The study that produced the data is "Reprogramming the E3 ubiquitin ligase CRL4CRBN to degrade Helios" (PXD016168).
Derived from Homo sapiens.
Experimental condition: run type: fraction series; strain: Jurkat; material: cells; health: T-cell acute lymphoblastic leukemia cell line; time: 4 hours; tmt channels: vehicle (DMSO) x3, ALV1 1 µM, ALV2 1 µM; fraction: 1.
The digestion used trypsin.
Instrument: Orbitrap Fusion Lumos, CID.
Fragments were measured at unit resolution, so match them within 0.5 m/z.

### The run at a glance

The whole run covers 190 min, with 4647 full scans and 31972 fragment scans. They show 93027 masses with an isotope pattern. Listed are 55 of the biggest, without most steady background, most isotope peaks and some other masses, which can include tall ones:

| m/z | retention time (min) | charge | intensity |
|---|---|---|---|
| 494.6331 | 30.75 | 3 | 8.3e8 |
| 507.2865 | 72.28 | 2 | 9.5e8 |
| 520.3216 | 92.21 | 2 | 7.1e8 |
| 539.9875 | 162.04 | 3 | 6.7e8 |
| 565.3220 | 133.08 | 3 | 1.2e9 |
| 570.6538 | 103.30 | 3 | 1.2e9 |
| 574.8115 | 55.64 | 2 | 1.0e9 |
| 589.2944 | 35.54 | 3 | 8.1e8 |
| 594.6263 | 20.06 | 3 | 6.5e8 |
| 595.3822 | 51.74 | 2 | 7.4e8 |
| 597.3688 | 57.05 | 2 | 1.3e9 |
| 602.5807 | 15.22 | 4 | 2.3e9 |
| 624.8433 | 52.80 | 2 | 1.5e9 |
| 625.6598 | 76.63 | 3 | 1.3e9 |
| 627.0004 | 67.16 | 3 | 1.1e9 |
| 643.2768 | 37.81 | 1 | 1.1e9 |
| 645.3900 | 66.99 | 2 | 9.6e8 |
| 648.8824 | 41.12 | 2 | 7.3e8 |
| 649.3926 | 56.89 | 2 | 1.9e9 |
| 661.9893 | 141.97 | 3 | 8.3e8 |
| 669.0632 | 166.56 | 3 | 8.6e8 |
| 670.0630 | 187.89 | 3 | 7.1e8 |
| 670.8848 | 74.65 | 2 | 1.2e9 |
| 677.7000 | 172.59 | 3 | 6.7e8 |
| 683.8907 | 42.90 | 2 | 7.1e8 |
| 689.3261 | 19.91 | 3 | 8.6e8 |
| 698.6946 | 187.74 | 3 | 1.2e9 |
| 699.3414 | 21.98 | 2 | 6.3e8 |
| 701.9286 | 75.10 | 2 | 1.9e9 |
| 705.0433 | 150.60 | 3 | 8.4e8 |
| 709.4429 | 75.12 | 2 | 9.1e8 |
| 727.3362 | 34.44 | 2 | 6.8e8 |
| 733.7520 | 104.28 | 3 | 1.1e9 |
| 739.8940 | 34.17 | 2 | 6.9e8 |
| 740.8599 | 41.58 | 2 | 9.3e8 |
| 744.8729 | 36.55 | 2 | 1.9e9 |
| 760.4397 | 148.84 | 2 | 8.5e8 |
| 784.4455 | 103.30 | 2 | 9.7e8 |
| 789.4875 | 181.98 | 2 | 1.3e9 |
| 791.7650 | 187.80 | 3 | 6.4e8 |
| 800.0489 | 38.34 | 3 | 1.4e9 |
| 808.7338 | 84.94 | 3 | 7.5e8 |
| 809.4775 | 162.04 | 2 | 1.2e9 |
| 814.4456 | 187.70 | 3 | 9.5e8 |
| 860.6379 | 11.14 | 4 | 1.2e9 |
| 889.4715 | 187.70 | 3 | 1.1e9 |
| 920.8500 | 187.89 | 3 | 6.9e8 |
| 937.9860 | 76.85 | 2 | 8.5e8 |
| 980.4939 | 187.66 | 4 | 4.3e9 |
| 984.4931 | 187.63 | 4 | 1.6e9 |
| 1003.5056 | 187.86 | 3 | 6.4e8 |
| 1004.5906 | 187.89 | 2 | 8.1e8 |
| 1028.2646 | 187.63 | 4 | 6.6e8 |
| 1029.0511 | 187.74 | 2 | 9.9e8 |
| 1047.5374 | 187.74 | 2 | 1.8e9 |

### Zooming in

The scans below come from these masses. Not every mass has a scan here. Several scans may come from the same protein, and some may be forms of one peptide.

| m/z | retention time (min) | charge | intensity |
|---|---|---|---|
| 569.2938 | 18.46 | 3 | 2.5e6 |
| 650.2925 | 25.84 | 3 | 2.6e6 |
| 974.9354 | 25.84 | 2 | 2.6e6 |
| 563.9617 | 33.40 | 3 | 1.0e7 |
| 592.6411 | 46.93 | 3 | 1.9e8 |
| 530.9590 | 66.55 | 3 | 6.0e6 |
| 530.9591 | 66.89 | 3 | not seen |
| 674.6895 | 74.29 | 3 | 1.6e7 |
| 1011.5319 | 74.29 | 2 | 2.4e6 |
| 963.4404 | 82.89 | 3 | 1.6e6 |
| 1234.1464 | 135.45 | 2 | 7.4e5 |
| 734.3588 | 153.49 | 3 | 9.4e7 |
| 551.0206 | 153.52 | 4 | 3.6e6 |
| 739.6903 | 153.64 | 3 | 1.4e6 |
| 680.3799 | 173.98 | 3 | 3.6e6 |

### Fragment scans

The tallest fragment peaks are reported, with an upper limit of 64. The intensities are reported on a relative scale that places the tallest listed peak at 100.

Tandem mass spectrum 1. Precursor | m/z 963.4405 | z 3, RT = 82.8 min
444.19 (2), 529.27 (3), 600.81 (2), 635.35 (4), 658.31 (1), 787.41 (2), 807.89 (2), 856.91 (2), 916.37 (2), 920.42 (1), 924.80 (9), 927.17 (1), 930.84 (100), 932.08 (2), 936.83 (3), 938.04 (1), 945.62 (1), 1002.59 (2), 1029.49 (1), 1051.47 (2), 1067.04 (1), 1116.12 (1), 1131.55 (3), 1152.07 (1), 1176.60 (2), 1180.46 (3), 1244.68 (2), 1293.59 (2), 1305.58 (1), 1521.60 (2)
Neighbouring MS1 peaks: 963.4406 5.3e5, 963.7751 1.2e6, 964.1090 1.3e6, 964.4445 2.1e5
Leading candidate: (tmt)-LESTARPSES(ph)SEEFLEEEPEQR
Certainty: fair, 75%
Next best: (tmt)-LESTARPS(ph)ESSEEFLEEEPEQR, speculative, 15%
Too few site-determining ions to place the modification firmly.
Source protein: Soluble lamin-associated protein of 75 kDa (FAM169A, Q9Y6X4)
Identified fragments for the leading candidate:
y4 529.27
b10-H3PO4++ 635.35
y5 658.31
y7 916.37
precursor-H3PO4+++ 930.84
y8 1029.49
b18-H3PO4++ 1131.55
y9 1176.60
b20-H3PO4++ 1244.68
y10 1305.58
y12 1521.60

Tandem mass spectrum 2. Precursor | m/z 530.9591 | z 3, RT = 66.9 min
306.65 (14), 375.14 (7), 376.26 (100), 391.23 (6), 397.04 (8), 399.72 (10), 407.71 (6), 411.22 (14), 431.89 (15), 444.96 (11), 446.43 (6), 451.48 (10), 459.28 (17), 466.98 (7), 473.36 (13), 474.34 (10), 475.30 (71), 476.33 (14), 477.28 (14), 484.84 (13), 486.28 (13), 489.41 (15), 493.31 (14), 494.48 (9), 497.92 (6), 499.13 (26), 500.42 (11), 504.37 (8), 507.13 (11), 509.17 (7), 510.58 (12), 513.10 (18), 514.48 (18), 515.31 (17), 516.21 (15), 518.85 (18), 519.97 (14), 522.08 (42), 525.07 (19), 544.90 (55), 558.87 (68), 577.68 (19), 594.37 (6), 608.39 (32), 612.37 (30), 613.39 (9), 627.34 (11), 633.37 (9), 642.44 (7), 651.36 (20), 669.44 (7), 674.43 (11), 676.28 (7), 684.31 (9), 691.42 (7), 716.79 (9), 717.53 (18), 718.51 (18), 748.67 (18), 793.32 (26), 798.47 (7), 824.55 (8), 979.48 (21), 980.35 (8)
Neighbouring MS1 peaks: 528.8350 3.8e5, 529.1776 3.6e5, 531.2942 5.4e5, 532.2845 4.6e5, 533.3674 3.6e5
Leading candidate: (tmt)-QQFC(cam)WHVK(tmt)
Certainty: firm, 99%
Source protein: Box C/D snoRNA protein 1 (ZNHIT6, Q9NWK9)
Identified fragments:
y3++ 306.65
y1 376.26
y4++ 399.72
y2 475.30
y2 isotope 476.33
b2 486.28
precursor-H2O+++ 525.07
b6++ 558.87
y3-H2O 594.37
b7++ 608.39
y3 612.37
y3 isotope 613.39
b3 633.37
b4 793.32
y4 798.47
b5 979.48
b5 isotope 980.35

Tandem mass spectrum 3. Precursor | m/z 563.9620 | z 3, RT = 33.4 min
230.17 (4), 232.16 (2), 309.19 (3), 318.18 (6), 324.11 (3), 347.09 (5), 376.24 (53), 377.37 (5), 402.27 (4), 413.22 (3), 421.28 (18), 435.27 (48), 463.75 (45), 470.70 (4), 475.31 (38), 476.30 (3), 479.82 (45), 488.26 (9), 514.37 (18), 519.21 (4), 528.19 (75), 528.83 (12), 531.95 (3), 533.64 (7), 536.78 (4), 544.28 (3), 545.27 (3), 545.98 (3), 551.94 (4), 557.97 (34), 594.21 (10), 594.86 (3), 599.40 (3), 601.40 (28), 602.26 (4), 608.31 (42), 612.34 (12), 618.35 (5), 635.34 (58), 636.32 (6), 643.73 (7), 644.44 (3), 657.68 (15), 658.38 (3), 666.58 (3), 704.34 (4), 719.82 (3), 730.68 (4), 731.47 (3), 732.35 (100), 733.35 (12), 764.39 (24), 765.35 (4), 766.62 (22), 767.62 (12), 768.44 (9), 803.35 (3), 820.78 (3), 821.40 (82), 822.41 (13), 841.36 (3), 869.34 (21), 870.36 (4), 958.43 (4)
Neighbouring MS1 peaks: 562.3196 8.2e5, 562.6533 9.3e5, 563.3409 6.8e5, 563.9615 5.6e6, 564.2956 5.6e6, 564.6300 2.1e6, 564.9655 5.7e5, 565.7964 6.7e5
Leading candidate: (tmt)-EELMHGEC(cam)VK(tmt)
Certainty: firm, 99%
Source protein: Box C/D snoRNA protein 1 (ZNHIT6, Q9NWK9)
Identified fragments:
y3++ 318.18
y1 376.24
y1 isotope 377.37
b5++ 435.27
b6++ 463.75
y2 475.31
y2 isotope 476.30
y6++ 479.82
b2 488.26
b7++ 528.19
y7++ 545.27
precursor-H2O+++ 557.97
b3 601.40
b3 isotope 602.26
b8++ 608.31
y3-NH3 618.35
y3 635.34
y3 isotope 636.32
b4 732.35
b4 isotope 733.35
y4 764.39
y4 isotope 765.35
y5-H2O 803.35
y5 821.40
y5 isotope 822.41
b5 869.34
b5 isotope 870.36
y6 958.43

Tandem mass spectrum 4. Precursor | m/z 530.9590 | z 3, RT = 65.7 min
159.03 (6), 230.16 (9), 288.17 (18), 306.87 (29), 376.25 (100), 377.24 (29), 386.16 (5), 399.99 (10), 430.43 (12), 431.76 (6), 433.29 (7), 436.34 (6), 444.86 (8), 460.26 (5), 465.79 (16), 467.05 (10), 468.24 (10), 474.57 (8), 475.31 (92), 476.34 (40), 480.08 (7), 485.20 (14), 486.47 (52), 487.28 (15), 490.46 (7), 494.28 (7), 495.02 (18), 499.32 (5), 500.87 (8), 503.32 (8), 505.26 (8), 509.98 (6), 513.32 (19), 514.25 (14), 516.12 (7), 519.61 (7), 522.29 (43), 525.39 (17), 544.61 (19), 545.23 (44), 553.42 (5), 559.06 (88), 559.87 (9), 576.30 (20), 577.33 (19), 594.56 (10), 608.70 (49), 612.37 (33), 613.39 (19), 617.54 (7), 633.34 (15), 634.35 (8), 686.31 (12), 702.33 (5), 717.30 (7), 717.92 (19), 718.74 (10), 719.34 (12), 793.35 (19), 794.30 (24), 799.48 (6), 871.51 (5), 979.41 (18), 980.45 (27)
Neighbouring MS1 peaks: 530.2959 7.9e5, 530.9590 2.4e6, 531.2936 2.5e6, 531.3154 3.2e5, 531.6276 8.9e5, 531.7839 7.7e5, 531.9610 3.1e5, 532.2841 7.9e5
The same precursor as scan 2. Recurring here: that scan's b5, b6++, b7++, y1, y2, y3, y3++ and y4++.
Leading candidate: (tmt)-QQFC(cam)WHVK(tmt)
Certainty: firm, 99%
Source protein: Box C/D snoRNA protein 1 (ZNHIT6, Q9NWK9)
Identified fragments:
W immonium 159.03
y3++ 306.87
y1 376.25
y1 isotope 377.24
y4++ 399.99
b2-H2O 468.24
y2 475.31
y2 isotope 476.34
b5++ 490.46
y6++ 553.42
b6++ 559.06
b7++ 608.70
y3 612.37
y7++ 617.54
b3 633.34
b4 793.35
b5 979.41

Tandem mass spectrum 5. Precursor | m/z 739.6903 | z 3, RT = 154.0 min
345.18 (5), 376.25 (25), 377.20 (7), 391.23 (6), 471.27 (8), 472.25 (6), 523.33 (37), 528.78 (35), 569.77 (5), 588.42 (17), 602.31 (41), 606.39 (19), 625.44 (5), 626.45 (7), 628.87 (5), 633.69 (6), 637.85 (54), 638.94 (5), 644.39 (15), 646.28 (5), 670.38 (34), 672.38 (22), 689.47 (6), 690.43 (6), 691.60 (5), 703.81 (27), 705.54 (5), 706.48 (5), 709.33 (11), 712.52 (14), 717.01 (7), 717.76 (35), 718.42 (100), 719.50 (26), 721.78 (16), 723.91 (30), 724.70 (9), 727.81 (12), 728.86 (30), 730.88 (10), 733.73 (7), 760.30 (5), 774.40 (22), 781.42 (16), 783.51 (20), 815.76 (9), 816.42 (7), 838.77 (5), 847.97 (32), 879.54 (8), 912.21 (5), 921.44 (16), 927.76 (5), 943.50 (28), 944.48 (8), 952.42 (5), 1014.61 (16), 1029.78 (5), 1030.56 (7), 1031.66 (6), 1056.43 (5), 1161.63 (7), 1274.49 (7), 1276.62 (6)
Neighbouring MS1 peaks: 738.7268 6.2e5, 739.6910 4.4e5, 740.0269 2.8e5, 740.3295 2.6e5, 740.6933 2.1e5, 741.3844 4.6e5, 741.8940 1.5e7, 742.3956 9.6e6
Leading candidate: (tmt)-DEGLHC(cam)DFAC(cam)LM(ox)FK(tmt)
Certainty: firm, 99%
Source protein: Ribonucleoside-diphosphate reductase subunit M2 (RRM2, P31350)
Identified fragments:
b1 345.18
y1 376.25
y1 isotope 377.20
b5++ 391.23
b6++ 471.27
y2 523.33
b7++ 528.78
b8++ 602.31
b9-H2O++ 628.87
b9++ 637.85
b4 644.39
y3 670.38
b10++ 717.76
b11++ 774.40
b5 781.42
y4 783.51
b12++ 847.97
b13++ 921.44
y5 943.50
y5 isotope 944.48
y6 1014.61
b7 1056.43
y7 1161.63
b9 1274.49
y8 1276.62

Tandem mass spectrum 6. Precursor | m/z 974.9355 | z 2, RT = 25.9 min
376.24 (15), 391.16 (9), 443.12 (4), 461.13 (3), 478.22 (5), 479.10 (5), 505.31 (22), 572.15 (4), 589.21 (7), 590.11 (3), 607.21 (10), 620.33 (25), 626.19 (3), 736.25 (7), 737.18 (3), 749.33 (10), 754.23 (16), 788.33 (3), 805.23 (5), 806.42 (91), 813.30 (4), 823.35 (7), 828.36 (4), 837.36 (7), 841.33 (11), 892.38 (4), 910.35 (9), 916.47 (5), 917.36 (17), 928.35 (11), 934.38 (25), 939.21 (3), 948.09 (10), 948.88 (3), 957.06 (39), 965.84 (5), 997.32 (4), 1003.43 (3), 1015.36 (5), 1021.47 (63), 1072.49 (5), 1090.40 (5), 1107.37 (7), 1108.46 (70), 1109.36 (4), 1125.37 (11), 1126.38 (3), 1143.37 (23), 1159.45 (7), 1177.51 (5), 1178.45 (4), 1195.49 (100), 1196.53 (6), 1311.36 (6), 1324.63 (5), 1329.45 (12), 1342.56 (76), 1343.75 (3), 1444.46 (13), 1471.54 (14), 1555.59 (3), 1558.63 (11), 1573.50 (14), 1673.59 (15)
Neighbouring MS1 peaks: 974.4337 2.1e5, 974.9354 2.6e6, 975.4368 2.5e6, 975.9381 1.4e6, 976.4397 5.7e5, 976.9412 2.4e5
Leading candidate: FQDSEFSSSQGEDEK(tmt)
Certainty: firm, 99%
Source protein: Soluble lamin-associated protein of 75 kDa (FAM169A, Q9Y6X4)
Identified fragments:
y1 376.24
b3 391.16
b4-NH3 461.13
b4 478.22
y2 505.31
b5-H2O 589.21
b5 607.21
y3 620.33
y4 749.33
b6 754.23
y5-H2O 788.33
y5 806.42
a7 813.30
b7-H2O 823.35
y13-H2O++ 828.36
y13++ 837.36
b7 841.33
y14-H2O++ 892.38
b8-H2O 910.35
y6-H2O 916.47
y6-NH3 917.36
b8 928.35
y6 934.38
precursor-H2O++ 965.84
b9-H2O 997.32
y7-H2O 1003.43
b9 1015.36
y7 1021.47
y8-H2O 1090.40
y8 1108.46
y8 isotope 1109.36
b10-H2O 1125.37
b10 1143.37
y9-H2O 1177.51
y9 1195.49
y9 isotope 1196.53
b12-H2O 1311.36
y10-H2O 1324.63
b12 1329.45
y10 1342.56
y10 isotope 1343.75
b13 1444.46
y11 1471.54
b14-H2O 1555.59
y12 1558.63
b14 1573.50
y13 1673.59

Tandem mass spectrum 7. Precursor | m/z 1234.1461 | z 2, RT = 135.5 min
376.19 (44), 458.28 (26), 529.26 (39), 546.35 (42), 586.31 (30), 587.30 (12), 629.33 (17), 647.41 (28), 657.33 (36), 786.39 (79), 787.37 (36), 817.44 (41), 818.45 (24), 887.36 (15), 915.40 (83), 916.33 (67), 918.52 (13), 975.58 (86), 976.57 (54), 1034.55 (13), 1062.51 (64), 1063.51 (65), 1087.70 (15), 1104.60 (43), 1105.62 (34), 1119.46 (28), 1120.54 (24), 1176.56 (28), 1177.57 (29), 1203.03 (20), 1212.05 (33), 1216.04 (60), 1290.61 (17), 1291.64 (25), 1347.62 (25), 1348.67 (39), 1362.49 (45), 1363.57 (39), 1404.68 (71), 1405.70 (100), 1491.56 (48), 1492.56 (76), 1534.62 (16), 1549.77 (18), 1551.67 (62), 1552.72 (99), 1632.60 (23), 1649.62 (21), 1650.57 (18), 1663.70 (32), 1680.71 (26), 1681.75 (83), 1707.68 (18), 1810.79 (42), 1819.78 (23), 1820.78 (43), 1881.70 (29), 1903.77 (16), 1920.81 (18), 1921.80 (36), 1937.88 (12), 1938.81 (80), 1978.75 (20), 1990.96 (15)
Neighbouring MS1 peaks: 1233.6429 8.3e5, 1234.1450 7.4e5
Leading candidate: (tmt)-DLAGAEEFGGGEEGTGLTGIK(tmt) isolated at M+1
Certainty: firm, 99%
Source protein: Box C/D snoRNA protein 1 (ZNHIT6, Q9NWK9)
Identified fragments:
y1 376.19
b2 458.28
b3 529.26
y3 546.35
b4 586.31
b4 isotope 587.30
a5 or y4-H2O 629.33
y4 647.41
b5 657.33
b6 786.39
b6 isotope 787.37
y6 817.44
y6 isotope 818.45
a7 887.36
b7 915.40
y7 918.52
y8 975.58
y8 isotope 976.57
a8 1034.55
b8 1062.51
y9 1104.60
y9 isotope 1105.62
b9 1119.46
b9 isotope 1120.54
b10 1176.56
y11 1290.61
y12 1347.62
b12 1362.49
b12 isotope 1363.57
y13 1404.68
b13 1491.56
y14 1551.67
b15 1649.62
b15 isotope 1650.57
y15 1680.71
b17 1819.78
b18 1920.81
y18 1937.88
y19-H2O 1990.96

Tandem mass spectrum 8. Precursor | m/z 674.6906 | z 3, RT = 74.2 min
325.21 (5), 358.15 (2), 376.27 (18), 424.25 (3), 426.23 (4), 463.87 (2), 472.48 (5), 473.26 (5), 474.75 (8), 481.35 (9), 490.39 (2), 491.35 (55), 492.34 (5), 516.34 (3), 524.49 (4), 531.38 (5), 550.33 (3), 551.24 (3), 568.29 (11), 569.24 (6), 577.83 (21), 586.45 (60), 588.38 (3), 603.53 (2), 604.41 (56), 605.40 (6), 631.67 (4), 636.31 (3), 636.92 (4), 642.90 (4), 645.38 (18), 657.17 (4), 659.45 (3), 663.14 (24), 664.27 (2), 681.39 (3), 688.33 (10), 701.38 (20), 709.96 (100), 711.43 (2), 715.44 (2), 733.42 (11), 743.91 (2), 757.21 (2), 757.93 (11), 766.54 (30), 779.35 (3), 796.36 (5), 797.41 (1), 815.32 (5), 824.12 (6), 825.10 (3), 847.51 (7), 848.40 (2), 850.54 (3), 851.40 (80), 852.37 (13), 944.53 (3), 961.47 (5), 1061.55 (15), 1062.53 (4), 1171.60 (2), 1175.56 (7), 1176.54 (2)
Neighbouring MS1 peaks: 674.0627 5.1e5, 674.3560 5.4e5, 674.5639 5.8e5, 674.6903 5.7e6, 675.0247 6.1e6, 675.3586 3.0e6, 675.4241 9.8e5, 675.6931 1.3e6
Leading candidate: (tmt)-TGQGDYPLNNELDK(tmt)
Certainty: firm, 99%
Source protein: E3 UFM1-protein ligase 1 (UFL1, O94874)
Identified fragments:
y1 376.27
y5++ 424.25
b7++ 474.75
y6++ 481.35
y2 491.35
y2 isotope 492.34
b3 516.34
b8++ 531.38
y8++ 586.45
b9++ 588.38
y3 604.41
y3 isotope 605.40
b10-H2O++ 636.31
b10++ 645.38
b5 688.33
b11++ 709.96
y4-H2O 715.44
y4 733.42
b12++ 766.54
y5 847.51
y5 isotope 848.40
b6 851.40
b6 isotope 852.37
y6-NH3 944.53
y6 961.47
b8 1061.55
b8 isotope 1062.53
y8 1171.60
b9 1175.56
b9 isotope 1176.54

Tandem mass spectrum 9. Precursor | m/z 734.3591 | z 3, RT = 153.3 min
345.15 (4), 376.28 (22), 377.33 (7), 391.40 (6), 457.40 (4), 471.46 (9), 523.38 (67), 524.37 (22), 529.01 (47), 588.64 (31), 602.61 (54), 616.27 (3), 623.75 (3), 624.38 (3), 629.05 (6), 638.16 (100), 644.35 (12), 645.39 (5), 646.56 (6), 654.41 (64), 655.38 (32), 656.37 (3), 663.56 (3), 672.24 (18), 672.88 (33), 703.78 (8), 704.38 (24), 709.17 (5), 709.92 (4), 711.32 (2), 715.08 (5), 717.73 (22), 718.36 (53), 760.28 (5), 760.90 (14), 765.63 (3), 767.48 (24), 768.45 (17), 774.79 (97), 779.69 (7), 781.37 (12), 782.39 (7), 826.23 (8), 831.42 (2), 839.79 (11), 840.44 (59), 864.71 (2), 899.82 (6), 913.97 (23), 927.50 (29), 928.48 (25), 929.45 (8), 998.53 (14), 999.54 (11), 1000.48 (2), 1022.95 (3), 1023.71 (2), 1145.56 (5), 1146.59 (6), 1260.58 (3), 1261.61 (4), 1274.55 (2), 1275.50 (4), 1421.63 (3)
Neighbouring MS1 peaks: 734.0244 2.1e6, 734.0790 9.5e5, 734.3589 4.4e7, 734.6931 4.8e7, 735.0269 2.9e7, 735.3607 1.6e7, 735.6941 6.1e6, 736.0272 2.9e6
Relative to scan 5, this peptide measures about 15.99 Da lighter. Shared peaks include scan 5's b7++, b8++, b9, b9++, b10++, b11++, y1 and y2. Moved by the same mass, divided by the ion's charge: scan 5's b12++ to 839.79, y3 to 654.41, y4 to 767.48, y5 to 927.50, y6 to 998.53.
Leading candidate: (tmt)-DEGLHC(cam)DFAC(cam)LMFK(tmt)
Certainty: firm, 99%
Source protein: Ribonucleoside-diphosphate reductase subunit M2 (RRM2, P31350)
Identified fragments:
b1 345.15
y1 376.28
y1 isotope 377.33
b5++ 391.40
b6++ 471.46
y2 523.38
y2 isotope 524.37
b7++ 529.01
b8++ 602.61
b9++ 638.16
b4 644.35
b4 isotope 645.39
y3 654.41
y3 isotope 655.38
y9++ 711.32
b10++ 717.73
y4 767.48
b11++ 774.79
b5 781.37
b5 isotope 782.39
b12++ 839.79
y12++ 864.71
y5 927.50
y6 998.53
y7 1145.56
y8 1260.58
b9 1274.55

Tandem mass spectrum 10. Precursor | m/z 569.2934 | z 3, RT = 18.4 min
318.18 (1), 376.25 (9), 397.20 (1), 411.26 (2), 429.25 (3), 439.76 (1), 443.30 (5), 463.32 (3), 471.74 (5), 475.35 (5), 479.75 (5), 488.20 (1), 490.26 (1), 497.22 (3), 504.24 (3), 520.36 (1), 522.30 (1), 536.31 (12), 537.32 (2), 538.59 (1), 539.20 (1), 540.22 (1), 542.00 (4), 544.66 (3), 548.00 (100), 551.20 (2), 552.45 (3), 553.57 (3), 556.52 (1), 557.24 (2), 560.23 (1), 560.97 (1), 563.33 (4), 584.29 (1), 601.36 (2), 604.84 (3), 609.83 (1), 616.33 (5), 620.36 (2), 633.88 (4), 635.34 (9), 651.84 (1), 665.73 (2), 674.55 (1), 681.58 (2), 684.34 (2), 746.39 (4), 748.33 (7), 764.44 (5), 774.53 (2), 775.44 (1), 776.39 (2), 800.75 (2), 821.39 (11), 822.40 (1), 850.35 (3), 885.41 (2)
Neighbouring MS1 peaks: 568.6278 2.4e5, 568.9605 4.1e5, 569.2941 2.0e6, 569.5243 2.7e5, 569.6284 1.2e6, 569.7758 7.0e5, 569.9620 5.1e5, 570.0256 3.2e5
Against scan 3, this peptide measures about 15.99 Da heavier. The peaks in common include that scan's b3, y1, y2, y3, y4, y5 and y6++. Moved by the same mass, divided by the ion's charge: scan 3's b4 to 748.33, b5 to 885.41, b5++ to 443.30, b6++ to 471.74, b7++ to 536.31.
Leading candidate: (tmt)-EELM(ox)HGEC(cam)VK(tmt)
Certainty: firm, 99%
Source protein: Box C/D snoRNA protein 1 (ZNHIT6, Q9NWK9)
Identified fragments:
y1 376.25
y5++ 411.26
b5++ 443.30
b6++ 471.74
y2 475.35
y6++ 479.75
b7++ 536.31
b3 601.36
b8++ 616.33
y3 635.34
y4-H2O 746.39
b4 748.33
y4 764.44
y5 821.39
y5 isotope 822.40
b5 885.41

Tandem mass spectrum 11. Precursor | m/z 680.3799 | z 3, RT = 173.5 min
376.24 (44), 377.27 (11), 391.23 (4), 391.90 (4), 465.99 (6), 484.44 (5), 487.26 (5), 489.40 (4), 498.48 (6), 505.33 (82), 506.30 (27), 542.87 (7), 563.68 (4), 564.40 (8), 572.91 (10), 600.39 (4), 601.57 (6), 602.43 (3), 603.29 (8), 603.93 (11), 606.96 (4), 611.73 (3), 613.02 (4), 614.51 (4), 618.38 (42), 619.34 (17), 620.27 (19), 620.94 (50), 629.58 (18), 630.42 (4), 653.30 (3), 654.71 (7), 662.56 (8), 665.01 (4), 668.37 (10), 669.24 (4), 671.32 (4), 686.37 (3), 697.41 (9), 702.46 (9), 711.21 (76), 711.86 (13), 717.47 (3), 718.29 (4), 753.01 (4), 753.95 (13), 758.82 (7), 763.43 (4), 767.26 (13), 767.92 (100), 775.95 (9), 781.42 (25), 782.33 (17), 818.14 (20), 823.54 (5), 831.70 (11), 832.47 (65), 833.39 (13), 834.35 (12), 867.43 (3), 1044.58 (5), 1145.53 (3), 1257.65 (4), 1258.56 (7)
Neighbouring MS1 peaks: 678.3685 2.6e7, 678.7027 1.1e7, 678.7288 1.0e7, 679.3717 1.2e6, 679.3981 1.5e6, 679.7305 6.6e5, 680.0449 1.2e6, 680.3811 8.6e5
Leading candidate: (tmt)-LQFPQSQAEYIEK(tmt)
Certainty: good, 90%
Source protein: Box C/D snoRNA protein 1 (ZNHIT6, Q9NWK9)
Identified fragments:
y1 376.24
y1 isotope 377.27
y4++ 391.23
y2-H2O 487.26
y2 505.33
y2 isotope 506.30
y3 or b3 618.38
b9-H2O++ 620.94
b4-H2O 697.41
b10-H2O++ or y10-H2O++ 702.46
y10++ or b10++ 711.21
y4-H2O 763.43
b11++ 767.92
y11-H2O++ 775.95
y4 781.42
b12++ 832.47
b9 1258.56

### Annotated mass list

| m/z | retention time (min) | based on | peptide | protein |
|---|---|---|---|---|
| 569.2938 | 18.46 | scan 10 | (tmt)-EELM(ox)HGEC(cam)VK(tmt) | ZNHIT6 |
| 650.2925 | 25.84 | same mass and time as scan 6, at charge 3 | FQDSEFSSSQGEDEK(tmt) | FAM169A |
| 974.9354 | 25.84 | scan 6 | FQDSEFSSSQGEDEK(tmt) | FAM169A |
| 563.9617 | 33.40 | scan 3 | (tmt)-EELMHGEC(cam)VK(tmt) | ZNHIT6 |
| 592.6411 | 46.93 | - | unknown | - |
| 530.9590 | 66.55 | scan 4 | (tmt)-QQFC(cam)WHVK(tmt) | ZNHIT6 |
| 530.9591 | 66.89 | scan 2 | (tmt)-QQFC(cam)WHVK(tmt) | ZNHIT6 |
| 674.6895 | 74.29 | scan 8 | (tmt)-TGQGDYPLNNELDK(tmt) | UFL1 |
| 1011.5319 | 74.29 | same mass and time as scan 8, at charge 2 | (tmt)-TGQGDYPLNNELDK(tmt) | UFL1 |
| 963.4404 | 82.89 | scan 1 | (tmt)-LESTARPSES(ph)SEEFLEEEPEQR (site uncertain) | FAM169A |
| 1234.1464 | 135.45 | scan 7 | (tmt)-DLAGAEEFGGGEEGTGLTGIK(tmt) isolated at M+1 | ZNHIT6 |
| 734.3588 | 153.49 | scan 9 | (tmt)-DEGLHC(cam)DFAC(cam)LMFK(tmt) | RRM2 |
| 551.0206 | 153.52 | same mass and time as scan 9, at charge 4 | (tmt)-DEGLHC(cam)DFAC(cam)LMFK(tmt) | RRM2 |
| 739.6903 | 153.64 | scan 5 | (tmt)-DEGLHC(cam)DFAC(cam)LM(ox)FK(tmt) | RRM2 |
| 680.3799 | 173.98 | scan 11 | (tmt)-LQFPQSQAEYIEK(tmt) | ZNHIT6 |

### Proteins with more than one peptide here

- Scans 1 and 6: 2 peptides of Soluble lamin-associated protein of 75 kDa (FAM169A, Q9Y6X4). These scans cover residues 342-356 and 369-390 of its 670 residues.
- Scans 2, 3, 4, 7, 10 and 11: 4 peptides of Box C/D snoRNA protein 1 (ZNHIT6, Q9NWK9). These scans cover residues 35-55, 174-183 and 342-362 of its 470 residues.